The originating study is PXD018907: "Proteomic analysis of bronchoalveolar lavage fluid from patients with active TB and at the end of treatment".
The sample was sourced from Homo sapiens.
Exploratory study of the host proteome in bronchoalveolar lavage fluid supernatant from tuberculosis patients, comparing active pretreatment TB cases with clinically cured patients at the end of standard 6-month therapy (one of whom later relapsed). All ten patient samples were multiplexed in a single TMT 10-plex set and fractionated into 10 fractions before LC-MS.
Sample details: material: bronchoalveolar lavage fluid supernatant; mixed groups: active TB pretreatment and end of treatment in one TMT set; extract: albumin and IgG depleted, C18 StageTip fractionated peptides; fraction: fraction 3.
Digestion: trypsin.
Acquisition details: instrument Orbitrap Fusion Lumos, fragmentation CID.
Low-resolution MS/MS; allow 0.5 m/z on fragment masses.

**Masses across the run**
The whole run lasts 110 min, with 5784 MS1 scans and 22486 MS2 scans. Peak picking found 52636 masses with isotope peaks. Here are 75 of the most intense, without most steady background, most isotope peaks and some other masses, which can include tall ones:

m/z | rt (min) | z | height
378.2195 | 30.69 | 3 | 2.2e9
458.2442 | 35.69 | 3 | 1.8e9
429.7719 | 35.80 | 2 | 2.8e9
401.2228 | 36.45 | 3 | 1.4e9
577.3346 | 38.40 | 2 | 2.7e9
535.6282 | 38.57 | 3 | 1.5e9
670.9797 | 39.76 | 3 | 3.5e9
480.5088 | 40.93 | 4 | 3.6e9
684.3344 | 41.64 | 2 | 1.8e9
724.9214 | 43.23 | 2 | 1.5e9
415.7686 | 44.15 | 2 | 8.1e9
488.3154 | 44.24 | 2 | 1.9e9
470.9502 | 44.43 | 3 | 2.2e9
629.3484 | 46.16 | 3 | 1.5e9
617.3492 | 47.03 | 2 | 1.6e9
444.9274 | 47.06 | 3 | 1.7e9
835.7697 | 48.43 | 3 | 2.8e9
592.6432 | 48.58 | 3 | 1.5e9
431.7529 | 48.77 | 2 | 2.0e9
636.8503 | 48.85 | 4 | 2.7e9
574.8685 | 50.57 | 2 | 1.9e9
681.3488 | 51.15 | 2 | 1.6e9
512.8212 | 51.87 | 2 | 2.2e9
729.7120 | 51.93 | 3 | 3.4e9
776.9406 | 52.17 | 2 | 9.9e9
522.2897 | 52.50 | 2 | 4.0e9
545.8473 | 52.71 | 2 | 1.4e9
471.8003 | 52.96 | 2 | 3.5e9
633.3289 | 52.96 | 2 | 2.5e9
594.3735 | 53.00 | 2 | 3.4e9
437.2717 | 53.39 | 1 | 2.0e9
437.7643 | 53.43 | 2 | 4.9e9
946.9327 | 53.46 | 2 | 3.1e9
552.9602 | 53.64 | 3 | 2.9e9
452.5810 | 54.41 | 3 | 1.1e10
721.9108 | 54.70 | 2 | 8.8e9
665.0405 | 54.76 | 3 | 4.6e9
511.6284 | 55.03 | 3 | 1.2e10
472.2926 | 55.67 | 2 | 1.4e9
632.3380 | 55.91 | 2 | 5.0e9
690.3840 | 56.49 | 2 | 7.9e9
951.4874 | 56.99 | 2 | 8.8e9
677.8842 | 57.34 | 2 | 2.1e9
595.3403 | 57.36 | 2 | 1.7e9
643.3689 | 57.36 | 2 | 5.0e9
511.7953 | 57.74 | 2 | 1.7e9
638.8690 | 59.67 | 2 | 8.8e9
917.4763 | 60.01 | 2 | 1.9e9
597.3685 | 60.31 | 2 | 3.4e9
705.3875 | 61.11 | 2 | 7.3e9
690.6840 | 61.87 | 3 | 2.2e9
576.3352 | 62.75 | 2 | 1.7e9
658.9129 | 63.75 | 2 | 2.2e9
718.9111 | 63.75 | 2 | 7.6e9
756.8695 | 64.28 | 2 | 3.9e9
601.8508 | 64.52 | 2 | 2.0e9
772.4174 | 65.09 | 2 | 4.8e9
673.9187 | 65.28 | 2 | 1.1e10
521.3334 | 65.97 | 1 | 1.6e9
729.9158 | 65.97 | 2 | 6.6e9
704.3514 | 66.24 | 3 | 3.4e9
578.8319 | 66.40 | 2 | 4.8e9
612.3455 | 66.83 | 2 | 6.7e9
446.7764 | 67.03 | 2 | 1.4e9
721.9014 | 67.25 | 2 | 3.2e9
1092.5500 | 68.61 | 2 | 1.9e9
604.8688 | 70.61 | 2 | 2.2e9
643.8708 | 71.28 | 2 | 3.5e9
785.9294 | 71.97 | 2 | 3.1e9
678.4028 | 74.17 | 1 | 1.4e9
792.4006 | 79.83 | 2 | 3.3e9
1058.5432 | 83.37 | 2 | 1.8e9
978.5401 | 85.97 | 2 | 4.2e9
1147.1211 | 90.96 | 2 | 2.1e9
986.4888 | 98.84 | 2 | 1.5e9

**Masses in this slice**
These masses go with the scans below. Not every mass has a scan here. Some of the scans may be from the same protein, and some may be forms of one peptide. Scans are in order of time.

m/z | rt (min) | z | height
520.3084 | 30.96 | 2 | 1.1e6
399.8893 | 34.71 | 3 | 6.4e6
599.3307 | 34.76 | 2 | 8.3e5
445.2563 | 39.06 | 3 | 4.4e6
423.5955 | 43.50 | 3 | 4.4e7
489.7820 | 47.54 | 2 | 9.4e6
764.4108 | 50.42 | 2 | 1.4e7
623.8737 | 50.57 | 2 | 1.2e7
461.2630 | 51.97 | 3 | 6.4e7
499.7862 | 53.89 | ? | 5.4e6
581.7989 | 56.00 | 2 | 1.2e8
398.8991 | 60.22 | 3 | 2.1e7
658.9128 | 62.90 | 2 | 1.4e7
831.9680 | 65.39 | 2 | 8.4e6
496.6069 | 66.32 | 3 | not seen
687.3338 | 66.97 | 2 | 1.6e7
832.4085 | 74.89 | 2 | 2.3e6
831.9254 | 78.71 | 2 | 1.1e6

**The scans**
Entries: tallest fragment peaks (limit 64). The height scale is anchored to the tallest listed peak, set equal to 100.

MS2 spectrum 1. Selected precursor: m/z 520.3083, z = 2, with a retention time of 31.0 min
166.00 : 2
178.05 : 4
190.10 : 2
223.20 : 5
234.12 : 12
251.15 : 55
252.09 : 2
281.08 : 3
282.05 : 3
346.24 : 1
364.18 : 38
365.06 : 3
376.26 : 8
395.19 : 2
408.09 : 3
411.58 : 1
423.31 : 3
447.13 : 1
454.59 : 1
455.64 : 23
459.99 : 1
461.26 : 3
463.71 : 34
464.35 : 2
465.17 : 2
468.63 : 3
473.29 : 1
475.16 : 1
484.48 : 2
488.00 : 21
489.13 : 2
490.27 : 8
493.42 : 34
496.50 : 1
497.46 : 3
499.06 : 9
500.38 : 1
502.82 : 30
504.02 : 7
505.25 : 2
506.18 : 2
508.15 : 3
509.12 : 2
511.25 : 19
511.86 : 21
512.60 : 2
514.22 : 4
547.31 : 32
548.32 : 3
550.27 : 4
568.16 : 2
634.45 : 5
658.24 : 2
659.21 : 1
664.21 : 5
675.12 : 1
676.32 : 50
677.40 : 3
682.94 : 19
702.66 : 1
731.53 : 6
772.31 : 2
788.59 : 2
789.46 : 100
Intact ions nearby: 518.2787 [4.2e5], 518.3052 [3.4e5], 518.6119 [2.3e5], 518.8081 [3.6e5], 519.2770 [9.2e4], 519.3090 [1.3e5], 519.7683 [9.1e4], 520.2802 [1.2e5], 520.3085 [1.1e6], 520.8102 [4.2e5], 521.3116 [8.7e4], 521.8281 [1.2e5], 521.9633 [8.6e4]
Fragment annotation:
ion	m/z
y1	376.26
y2	490.27
y3	547.31
y4	676.32
y5	789.46
y6^2	463.71
b2	251.15
b3	364.18
b4	493.42
b5	550.27
b6	664.21
b2-NH3	234.12
a2	223.20
parent-H2O^2	511.25
b3 isotope	365.06
y3 isotope	548.32
y4 isotope	677.40
Suggested sequence: LHLEGNK[TMT6plex] [99%]

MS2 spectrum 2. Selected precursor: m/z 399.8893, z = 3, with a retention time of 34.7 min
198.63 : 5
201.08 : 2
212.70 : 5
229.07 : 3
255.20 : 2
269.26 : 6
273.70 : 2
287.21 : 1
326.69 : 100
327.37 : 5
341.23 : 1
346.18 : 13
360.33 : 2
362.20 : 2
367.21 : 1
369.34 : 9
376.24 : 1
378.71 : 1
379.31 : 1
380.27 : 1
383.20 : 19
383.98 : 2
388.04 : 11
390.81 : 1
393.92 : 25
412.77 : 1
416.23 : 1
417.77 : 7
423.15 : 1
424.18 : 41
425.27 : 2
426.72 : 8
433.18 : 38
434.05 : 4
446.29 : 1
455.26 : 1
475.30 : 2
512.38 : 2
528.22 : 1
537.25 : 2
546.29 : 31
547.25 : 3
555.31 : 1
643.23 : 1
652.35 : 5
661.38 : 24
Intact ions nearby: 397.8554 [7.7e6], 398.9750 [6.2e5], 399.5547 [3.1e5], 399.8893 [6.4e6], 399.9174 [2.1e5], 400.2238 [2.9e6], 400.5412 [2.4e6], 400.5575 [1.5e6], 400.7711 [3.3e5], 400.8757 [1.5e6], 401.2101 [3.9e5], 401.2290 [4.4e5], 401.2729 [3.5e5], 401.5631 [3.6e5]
Fragment annotation:
ion	m/z
y3	346.18
y4	433.18
y5	546.29
y6	661.38
y7^2	388.04
b2	424.18
b2^2	212.70
b3^2	269.26
b4	652.35
b4^2	326.69
b5^2	383.20
b6^2	426.72
b6-H2O^2	417.77
parent-H2O^3	393.92
b2 isotope	425.27
y4 isotope	434.05
y5 isotope	547.25
Suggested sequence: [TMT6plex]-GHLDLSGNR [99%]

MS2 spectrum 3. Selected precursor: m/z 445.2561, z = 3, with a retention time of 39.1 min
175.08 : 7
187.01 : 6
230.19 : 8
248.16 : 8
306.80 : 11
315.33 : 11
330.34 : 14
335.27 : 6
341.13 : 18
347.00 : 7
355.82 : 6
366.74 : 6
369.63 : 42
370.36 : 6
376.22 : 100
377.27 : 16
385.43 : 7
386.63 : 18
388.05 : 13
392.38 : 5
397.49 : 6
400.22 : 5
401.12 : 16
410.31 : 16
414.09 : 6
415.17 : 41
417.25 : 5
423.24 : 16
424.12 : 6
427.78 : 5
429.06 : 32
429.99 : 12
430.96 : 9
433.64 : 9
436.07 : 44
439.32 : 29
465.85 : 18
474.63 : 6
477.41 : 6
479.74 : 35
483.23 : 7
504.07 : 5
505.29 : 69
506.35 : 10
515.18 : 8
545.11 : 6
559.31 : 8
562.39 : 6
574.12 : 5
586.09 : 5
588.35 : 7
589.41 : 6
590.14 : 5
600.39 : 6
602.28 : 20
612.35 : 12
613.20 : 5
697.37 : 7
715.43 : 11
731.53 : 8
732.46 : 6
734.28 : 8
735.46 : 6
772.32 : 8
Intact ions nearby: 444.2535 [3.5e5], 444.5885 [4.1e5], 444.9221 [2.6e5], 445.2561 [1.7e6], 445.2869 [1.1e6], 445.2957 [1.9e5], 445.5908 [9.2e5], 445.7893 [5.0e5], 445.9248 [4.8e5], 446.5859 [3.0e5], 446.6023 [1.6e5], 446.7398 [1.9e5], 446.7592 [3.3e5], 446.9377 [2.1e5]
Fragment annotation:
ion	m/z
y1	376.22
y4^2	366.74
b3	602.28
b4	715.43
b4-H2O	697.37
y5^2 or b5^2	415.17
b6^2 or y6^2	479.74
y2 or b2	505.29
parent-H2O^3	439.32
Suggested sequence: [TMT6plex]-M[Oxidation]QPLNEK[TMT6plex] [95%]

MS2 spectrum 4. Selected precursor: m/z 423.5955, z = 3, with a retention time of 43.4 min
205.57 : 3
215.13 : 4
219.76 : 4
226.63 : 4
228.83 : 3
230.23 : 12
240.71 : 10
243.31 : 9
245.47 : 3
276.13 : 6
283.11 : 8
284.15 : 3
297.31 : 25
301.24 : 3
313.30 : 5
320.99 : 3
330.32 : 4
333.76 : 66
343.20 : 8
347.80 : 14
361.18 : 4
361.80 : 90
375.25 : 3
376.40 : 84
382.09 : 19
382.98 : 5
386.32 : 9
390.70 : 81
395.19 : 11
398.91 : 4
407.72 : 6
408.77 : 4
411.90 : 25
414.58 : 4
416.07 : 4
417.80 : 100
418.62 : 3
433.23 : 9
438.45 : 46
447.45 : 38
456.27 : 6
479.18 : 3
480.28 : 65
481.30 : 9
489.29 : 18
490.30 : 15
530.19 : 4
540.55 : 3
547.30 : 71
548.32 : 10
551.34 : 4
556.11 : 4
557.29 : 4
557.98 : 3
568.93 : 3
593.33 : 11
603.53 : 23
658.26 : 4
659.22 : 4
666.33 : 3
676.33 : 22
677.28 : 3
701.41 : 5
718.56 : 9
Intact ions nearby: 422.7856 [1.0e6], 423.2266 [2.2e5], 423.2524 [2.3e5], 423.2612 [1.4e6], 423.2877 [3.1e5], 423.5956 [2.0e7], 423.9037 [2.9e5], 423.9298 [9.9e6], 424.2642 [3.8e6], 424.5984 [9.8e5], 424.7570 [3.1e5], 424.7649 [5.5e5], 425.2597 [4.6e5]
Relative to scan 1, the neutral mass is about 229.16 Da heavier. Recurring here: that scan's y1, y2, y3 and y4. Moved by the same mass: scan 1's b2 to 480.28, b3 to 593.33.
Fragment annotation:
ion	m/z
y1	376.40
y2	490.30
y3	547.30
y4	676.33
y5^2	395.19
b1	343.20
b2	480.28
b2^2	240.71
b3	593.33
b3^2	297.31
b4^2	361.80
b5^2	390.70
b6^2	447.45
y5-H2O^2	386.32
b6-H2O^2	438.45
parent-H2O^3	417.80
b2 isotope	481.30
y3 isotope	548.32
y4 isotope	677.28
Suggested sequence: [TMT6plex]-LHLEGNK[TMT6plex] [99%]

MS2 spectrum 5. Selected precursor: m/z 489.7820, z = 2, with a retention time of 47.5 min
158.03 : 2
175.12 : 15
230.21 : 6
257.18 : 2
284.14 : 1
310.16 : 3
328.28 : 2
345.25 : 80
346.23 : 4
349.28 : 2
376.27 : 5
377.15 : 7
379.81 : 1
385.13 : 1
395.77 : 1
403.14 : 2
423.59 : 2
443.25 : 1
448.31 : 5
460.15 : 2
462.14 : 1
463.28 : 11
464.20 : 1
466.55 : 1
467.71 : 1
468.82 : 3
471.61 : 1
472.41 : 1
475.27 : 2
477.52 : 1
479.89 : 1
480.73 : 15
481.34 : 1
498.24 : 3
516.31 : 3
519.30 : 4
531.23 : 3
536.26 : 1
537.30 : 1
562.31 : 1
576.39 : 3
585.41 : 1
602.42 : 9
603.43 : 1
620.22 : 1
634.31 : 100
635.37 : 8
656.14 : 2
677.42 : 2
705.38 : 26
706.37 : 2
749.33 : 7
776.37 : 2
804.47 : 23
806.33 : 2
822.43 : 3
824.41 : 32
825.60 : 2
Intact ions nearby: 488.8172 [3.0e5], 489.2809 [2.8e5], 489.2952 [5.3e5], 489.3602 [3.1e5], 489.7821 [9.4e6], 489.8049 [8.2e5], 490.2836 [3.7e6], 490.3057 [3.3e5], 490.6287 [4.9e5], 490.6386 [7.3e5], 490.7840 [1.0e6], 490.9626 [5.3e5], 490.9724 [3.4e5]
Fragment annotation:
ion	m/z
y1	175.12
y3	345.25
y5	531.23
y6	602.42
b1	377.15
b2	448.31
b3	519.30
b4	634.31
b6	804.47
y1-NH3	158.03
y3-NH3	328.28
a1	349.28
a5	705.38
parent-H2O^2	480.73
y6 isotope	603.43
b4 isotope	635.37
Suggested sequence: [TMT6plex]-FAADVAR [95%]

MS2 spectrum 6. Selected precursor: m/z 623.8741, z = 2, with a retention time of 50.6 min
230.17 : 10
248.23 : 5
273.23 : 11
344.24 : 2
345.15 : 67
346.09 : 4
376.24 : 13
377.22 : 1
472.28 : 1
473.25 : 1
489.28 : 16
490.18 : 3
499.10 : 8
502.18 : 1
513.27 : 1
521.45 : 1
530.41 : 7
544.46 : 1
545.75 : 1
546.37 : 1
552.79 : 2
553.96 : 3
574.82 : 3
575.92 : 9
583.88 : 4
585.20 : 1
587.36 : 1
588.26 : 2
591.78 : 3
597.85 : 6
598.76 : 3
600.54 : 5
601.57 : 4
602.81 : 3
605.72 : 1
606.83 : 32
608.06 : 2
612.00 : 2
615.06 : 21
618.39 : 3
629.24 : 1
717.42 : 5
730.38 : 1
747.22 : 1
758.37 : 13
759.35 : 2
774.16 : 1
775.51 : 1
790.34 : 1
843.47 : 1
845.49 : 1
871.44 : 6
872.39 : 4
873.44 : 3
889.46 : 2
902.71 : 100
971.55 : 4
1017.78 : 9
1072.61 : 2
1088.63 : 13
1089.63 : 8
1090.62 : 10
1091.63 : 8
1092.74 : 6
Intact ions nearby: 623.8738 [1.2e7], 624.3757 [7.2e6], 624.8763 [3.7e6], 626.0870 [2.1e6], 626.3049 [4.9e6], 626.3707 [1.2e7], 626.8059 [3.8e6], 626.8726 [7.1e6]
Fragment annotation:
ion	m/z
y1	376.24
y2	489.28
y3	618.39
y4	717.42
y6	902.71
b1	345.15
b5	758.37
b6	871.44
parent-H2O^2	615.06
y1 isotope	377.22
y2 isotope	490.18
b5 isotope	759.35
Suggested sequence: [TMT6plex]-N[Deamidated]GQVEIK[TMT6plex] [99%]

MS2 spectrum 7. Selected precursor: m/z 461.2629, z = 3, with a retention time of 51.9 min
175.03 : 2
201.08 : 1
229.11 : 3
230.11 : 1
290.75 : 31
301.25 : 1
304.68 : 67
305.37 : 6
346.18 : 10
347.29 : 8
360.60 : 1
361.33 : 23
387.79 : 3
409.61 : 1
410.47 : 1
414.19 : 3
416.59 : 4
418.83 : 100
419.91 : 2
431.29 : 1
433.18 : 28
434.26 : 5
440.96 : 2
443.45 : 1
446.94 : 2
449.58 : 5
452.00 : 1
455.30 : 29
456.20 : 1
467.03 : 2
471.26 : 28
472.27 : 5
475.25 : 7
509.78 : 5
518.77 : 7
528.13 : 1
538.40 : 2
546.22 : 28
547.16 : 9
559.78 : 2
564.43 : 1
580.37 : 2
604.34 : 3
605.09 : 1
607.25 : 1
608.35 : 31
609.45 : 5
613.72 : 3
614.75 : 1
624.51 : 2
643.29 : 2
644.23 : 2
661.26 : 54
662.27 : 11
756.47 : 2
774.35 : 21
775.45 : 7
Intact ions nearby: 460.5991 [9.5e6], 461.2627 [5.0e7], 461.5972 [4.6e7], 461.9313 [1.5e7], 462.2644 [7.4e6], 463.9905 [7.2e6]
Relative to scan 2, this peptide measures about 184.12 Da heavier. Shared peaks include scan 2's y3, y4, y5, y6 and y7^2. Moved by the same mass, divided by the ion's charge: scan 2's b2 to 608.35 (b4 here), b4^2 to 418.83 (b6^2 here), b5^2 to 475.25 (b7^2 here), b6^2 to 518.77 (b8^2 here).
Fragment annotation:
ion	m/z
y3	346.18
y4	433.18
y5	546.22
y6	661.26
y7	774.35
y7^2	387.79
b2	414.19
b3	471.26
b4	608.35
b6^2	418.83
b7^2	475.25
b8^2	518.77
b10^2	604.34
b8-H2O^2	509.78
b4^2 or y8^3	304.68
b5^2 or y10^3	361.33
parent-H2O^3	455.30
y4 isotope	434.26
b3 isotope	472.27
y5 isotope	547.16
b4 isotope	609.45
y6 isotope	662.27
y7 isotope	775.45
Suggested sequence: [TMT6plex]-ALGHLDLSGNR [99%]

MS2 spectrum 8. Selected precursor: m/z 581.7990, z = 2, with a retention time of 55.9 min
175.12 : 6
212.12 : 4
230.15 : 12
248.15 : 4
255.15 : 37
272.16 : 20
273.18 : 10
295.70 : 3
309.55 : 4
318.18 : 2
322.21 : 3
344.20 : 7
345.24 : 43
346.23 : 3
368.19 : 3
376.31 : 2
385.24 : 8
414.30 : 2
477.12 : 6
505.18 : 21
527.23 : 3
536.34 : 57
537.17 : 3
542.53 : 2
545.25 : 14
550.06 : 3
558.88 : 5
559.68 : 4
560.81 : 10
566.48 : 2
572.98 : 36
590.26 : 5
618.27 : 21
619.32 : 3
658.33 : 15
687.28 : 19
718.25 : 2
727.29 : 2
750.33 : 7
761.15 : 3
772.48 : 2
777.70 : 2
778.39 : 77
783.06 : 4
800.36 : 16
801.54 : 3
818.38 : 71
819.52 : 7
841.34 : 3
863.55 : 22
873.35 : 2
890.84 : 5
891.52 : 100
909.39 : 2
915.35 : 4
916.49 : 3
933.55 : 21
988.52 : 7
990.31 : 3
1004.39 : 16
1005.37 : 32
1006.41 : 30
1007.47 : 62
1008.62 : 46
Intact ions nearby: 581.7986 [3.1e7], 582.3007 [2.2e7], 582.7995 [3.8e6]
Fragment annotation:
ion	m/z
y1	175.12
y2	272.16
y3	385.24
y4	545.25
y5	658.33
y6	818.38
b1	345.24
b2	505.18
b3	618.27
b4	778.39
b5	891.52
b6	988.52
y2-NH3	255.15
y3-NH3	368.19
y4-H2O	527.23
y6-H2O	800.36
b5-H2O	873.35
a2	477.12
a3	590.26
a4	750.33
parent-H2O^2	572.98
b3 isotope	619.32
y6-H2O isotope	801.54
y6 isotope	819.52
Suggested sequence: [TMT6plex]-DC[Carbamidomethyl]LC[Carbamidomethyl]IPR [99%]

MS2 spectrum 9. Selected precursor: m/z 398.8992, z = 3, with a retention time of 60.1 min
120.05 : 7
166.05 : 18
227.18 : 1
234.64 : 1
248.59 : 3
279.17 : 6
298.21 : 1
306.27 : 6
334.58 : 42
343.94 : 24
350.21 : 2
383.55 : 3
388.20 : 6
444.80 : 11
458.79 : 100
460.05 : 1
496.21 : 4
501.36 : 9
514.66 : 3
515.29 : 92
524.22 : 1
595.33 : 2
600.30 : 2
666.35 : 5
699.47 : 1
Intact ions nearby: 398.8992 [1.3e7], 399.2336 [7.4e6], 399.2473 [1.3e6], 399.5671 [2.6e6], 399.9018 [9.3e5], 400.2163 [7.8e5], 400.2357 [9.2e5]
Fragment annotation:
ion	m/z
y1	166.05
y2	279.17
y5	600.30
y6	699.47
y6^2	350.21
b2	496.21
b2^2	248.59
b3	595.33
b4	666.35
b6^2	458.79
b7^2	515.29
b7^3	343.94
Imm-F	120.05
Suggested sequence: [TMT6plex]-EHVAHLLF [99%]

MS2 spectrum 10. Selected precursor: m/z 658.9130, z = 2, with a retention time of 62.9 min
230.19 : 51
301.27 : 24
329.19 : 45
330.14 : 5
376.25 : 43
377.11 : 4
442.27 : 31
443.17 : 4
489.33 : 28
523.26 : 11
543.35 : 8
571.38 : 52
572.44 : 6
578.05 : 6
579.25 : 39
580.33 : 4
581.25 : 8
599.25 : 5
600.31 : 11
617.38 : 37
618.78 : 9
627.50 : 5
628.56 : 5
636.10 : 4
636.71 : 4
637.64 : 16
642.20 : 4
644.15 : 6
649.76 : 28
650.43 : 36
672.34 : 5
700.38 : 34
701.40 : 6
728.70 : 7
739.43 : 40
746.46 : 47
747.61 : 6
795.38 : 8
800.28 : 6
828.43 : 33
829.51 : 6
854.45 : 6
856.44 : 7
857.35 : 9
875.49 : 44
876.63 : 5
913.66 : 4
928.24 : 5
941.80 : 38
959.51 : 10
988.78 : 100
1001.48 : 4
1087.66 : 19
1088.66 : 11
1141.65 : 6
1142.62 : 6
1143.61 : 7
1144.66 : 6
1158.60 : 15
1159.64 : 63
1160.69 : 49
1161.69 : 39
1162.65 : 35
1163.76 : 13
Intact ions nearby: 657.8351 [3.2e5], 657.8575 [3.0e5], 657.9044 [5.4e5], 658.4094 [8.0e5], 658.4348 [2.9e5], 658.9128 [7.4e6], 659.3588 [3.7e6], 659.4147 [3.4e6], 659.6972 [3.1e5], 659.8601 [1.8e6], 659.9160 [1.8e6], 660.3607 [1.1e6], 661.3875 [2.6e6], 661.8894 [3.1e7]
Fragment annotation:
ion	m/z
y1	376.25
y2	489.33
y3	617.38
y4	746.46
y5	875.49
b1	329.19
b2	442.27
b3	571.38
b4	700.38
b5	828.43
y3-NH3	600.31
a1	301.27
a3	543.35
a4	672.34
parent-H2O^2	649.76
y1 isotope	377.11
b2 isotope	443.17
b3 isotope	572.44
b4 isotope	701.40
y4 isotope	747.61
b5 isotope	829.51
y5 isotope	876.63
Suggested sequence: [TMT6plex]-VLEEQLK[TMT6plex] [99%]

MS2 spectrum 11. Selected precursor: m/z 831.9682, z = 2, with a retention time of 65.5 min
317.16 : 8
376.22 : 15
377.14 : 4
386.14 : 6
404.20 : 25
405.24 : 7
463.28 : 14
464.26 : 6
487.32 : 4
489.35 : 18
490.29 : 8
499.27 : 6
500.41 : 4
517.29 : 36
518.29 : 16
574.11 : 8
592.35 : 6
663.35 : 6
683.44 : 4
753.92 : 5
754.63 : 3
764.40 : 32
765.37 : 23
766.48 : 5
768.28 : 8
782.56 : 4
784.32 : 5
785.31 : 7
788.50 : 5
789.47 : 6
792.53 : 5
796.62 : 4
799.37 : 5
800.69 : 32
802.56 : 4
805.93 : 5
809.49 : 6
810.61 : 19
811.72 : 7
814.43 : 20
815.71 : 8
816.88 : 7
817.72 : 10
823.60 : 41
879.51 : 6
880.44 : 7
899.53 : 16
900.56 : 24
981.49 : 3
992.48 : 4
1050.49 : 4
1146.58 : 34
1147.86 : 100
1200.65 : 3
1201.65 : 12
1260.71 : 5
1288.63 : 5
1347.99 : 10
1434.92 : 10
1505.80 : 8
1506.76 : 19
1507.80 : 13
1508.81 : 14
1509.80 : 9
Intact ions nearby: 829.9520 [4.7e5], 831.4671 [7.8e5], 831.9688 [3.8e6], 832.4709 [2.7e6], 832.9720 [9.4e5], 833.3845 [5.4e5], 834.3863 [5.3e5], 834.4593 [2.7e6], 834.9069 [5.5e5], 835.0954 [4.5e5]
Fragment annotation:
ion	m/z
y2	463.28
y3	592.35
y4	663.35
y5	764.40
y6	879.51
y7	992.48
y9	1146.58
b1	317.16
b2	404.20
b3	517.29
b6	784.32
b7	899.53
b10	1200.65
b2-H2O	386.14
b3-H2O	499.27
a3	489.35
y1 or a2	376.22
b2 isotope	405.24
y2 isotope	464.26
b3 isotope	518.29
Suggested sequence: [TMT6plex]-SSLPGLDTAESK[TMT6plex] [99%]

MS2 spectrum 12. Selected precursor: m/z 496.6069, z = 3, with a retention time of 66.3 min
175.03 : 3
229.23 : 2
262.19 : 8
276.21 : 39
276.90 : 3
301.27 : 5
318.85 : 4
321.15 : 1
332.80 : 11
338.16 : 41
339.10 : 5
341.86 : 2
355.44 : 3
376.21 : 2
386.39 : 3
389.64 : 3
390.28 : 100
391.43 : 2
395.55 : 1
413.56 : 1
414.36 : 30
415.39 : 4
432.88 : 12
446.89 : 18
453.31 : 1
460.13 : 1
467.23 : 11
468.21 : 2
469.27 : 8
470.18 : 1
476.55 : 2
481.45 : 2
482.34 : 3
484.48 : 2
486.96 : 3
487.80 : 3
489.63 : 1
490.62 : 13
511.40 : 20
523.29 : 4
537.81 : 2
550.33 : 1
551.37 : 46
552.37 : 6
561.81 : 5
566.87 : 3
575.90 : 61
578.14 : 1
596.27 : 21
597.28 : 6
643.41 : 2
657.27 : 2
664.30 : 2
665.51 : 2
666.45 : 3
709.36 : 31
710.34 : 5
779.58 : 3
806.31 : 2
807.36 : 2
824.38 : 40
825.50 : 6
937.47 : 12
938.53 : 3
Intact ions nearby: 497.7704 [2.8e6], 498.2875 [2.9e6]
Fragment annotation:
ion	m/z
y1	175.03
y2	338.16
y3	467.23
y4	596.27
y5	709.36
y5^2	355.44
y6	824.38
y7	937.47
y7^2	469.27
b1	301.27
b2	414.36
b3	551.37
b3^2	276.21
b4^2	332.80
b5	779.58
b5^2	390.28
b6^2	446.89
b7^2	511.40
b8^2	575.90
b9^2	657.27
b8-H2O^2	566.87
a2	386.39
a3	523.29
parent-H2O^3	490.62
b2 isotope	415.39
y3 isotope	468.21
b3 isotope	552.37
y4 isotope	597.28
y5 isotope	710.34
y6 isotope	825.50
y7 isotope	938.53
Suggested sequence: [TMT6plex]-AIHLDLEEYR [99%]

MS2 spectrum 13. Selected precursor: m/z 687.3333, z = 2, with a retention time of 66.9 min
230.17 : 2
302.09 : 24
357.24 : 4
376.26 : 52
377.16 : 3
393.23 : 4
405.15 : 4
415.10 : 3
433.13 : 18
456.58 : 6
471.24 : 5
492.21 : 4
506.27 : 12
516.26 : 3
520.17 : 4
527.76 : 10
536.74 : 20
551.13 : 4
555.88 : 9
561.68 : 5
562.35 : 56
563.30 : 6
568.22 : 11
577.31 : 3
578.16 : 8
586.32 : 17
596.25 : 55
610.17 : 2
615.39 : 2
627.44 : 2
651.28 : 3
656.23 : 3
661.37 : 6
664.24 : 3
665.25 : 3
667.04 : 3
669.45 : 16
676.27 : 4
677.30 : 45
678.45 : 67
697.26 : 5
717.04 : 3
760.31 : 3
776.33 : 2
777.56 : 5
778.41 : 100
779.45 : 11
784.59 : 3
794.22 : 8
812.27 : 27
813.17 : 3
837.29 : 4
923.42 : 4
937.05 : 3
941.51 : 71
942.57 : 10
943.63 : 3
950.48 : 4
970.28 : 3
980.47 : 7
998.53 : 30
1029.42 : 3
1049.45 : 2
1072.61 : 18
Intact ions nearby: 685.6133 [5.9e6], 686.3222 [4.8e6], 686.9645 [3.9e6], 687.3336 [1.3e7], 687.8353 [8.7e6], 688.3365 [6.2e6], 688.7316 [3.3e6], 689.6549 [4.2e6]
Fragment annotation:
ion	m/z
y1	376.26
y2	562.35
y3	677.30
y4	778.41
y5	941.51
y5^2	471.24
y6	1072.61
y6^2	536.74
y7^2	586.32
b3	302.09
b4	433.13
b5	596.25
b6	697.26
b7	812.27
b8	998.53
y4-H2O	760.31
y5-H2O	923.42
y6-H2O^2	527.76
b4-H2O	415.10
b5-H2O	578.16
b7-H2O	794.22
b8-H2O	980.47
a4	405.15
a5	568.22
parent-H2O^2	678.45
y1 isotope	377.16
y2 isotope	563.30
y4 isotope	779.45
b7 isotope	813.17
y5 isotope	942.57
Suggested sequence: SDVMYTDWK[TMT6plex] [99%]

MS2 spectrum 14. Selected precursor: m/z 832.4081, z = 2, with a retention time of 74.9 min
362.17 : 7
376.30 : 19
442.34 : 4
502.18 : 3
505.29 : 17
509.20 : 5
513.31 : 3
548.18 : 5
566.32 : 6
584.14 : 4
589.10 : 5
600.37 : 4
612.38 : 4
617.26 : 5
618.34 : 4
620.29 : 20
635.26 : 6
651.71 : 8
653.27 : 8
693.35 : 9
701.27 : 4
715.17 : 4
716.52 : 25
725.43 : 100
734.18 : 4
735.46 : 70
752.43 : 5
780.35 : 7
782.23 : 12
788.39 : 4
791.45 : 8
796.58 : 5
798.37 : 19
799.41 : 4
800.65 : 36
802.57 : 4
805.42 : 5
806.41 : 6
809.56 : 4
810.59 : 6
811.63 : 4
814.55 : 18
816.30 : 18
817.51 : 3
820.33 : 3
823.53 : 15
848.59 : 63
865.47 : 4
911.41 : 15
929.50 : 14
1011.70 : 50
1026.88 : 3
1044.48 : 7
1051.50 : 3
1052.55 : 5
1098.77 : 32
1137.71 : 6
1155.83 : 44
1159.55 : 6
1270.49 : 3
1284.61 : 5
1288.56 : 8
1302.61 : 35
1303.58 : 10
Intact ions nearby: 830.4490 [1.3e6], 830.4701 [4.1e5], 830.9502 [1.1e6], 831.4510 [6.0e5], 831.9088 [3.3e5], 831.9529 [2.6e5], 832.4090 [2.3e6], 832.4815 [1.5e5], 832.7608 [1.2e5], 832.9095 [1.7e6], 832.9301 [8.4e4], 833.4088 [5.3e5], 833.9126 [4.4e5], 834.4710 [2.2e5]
Fragment annotation:
ion	m/z
y1	376.30
y2	505.29
y3	620.29
y4	735.46
y5	848.59
y6	1011.70
y7	1098.77
y8	1155.83
y9	1302.61
y9^2	651.71
y10^2	725.43
y11^2	782.23
b3	362.17
b4	509.20
b5	566.32
b6	653.27
b7	816.30
b8	929.50
b9	1044.48
b10	1159.55
b11	1288.56
y8-H2O	1137.71
y9-H2O	1284.61
y10-H2O^2	716.52
b5-H2O	548.18
b6-H2O	635.26
b7-H2O	798.37
b8-H2O	911.41
b11-H2O	1270.49
a7	788.39
parent-H2O^2	823.53
b7-H2O isotope	799.41
y9 isotope	1303.58
Suggested sequence: TLM[Oxidation]FGSYLDDEK[TMT6plex] [99%]

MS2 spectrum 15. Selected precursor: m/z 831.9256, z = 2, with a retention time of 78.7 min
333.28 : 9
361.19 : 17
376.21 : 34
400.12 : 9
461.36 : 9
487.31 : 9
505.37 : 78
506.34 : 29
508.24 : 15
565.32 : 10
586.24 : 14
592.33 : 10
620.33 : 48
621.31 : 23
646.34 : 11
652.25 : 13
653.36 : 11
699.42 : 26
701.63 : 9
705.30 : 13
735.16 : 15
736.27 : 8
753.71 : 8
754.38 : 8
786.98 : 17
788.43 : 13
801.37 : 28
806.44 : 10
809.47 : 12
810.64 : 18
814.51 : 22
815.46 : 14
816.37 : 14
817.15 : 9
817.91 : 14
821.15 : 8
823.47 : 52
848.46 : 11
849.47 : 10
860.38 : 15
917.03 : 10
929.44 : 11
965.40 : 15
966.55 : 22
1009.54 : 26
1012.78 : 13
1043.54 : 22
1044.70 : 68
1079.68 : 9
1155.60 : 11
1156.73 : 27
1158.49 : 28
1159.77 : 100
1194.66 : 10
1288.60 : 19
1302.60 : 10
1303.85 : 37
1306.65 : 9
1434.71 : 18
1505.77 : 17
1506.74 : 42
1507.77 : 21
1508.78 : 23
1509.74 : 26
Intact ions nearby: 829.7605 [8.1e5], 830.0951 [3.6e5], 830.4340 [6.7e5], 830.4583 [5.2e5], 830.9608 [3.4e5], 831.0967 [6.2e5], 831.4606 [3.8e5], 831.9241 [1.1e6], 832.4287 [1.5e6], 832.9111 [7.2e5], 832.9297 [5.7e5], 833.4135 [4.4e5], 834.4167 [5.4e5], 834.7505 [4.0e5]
Against scan 14, this peptide measures about 0.96 Da lighter. Recurring here: that scan's y1, y2, y3, y5, y8 and y9.
Fragment annotation:
ion	m/z
y1	376.21
y2	505.37
y3	620.33
y5	848.46
y8	1155.60
y9	1302.60
b1	361.19
b2	508.24
b3	565.32
b4	652.25
b7	1043.54
b8	1158.49
y2-H2O	487.31
a1	333.28
y2 isotope	506.34
y3 isotope	621.31
Suggested sequence: [TMT6plex]-MFGSYLDDEK[TMT6plex] [99%]

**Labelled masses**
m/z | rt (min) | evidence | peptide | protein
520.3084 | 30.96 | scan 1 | LHLEGNK[TMT6plex] | LRG1
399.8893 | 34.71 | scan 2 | [TMT6plex]-GHLDLSGNR | LRG1
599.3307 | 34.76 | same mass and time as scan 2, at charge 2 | [TMT6plex]-GHLDLSGNR | LRG1
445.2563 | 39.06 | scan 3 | [TMT6plex]-M[Oxidation]QPLNEK[TMT6plex] | RO60
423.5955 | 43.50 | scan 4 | [TMT6plex]-LHLEGNK[TMT6plex] | LRG1
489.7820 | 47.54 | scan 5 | [TMT6plex]-FAADVAR | TEK
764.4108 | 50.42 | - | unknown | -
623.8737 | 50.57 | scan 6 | [TMT6plex]-N[Deamidated]GQVEIK[TMT6plex] | C4BPA
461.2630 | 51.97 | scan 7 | [TMT6plex]-ALGHLDLSGNR | LRG1
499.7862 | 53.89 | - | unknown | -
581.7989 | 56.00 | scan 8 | [TMT6plex]-DC[Carbamidomethyl]LC[Carbamidomethyl]IPR | ORM2
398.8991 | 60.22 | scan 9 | [TMT6plex]-EHVAHLLF | ORM2
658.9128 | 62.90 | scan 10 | [TMT6plex]-VLEEQLK[TMT6plex] | C16orf89 (or a close relative)
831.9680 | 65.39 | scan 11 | [TMT6plex]-SSLPGLDTAESK[TMT6plex] | C16orf89
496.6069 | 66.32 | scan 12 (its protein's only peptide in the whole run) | [TMT6plex]-AIHLDLEEYR | CNDP1 (rests on one peptide)
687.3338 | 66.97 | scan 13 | SDVMYTDWK[TMT6plex] | ORM2
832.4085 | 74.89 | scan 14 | TLM[Oxidation]FGSYLDDEK[TMT6plex] | ORM2
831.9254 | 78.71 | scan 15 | [TMT6plex]-MFGSYLDDEK[TMT6plex] | ORM2

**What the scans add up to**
- Scans 1, 2, 4 and 7: 3 peptides of Leucine-rich alpha-2-glycoprotein (LRG1, P02750). These scans cover residues 165-175 and 217-223 of its 347 residues.
- Scans 8, 9, 13, 14 and 15: 5 peptides of Alpha-1-acid glycoprotein 2 (ORM2, P19652). These scans cover residues 114-121, 127-138 and 164-179 of its 201 residues.
- Scans 10 and 11: 2 peptides of UPF0764 protein C16orf89 (C16orf89, Q6UX73). These scans cover residues 21-32 and 67-73 of its 402 residues. 1 of the peptides could also come from a close relative.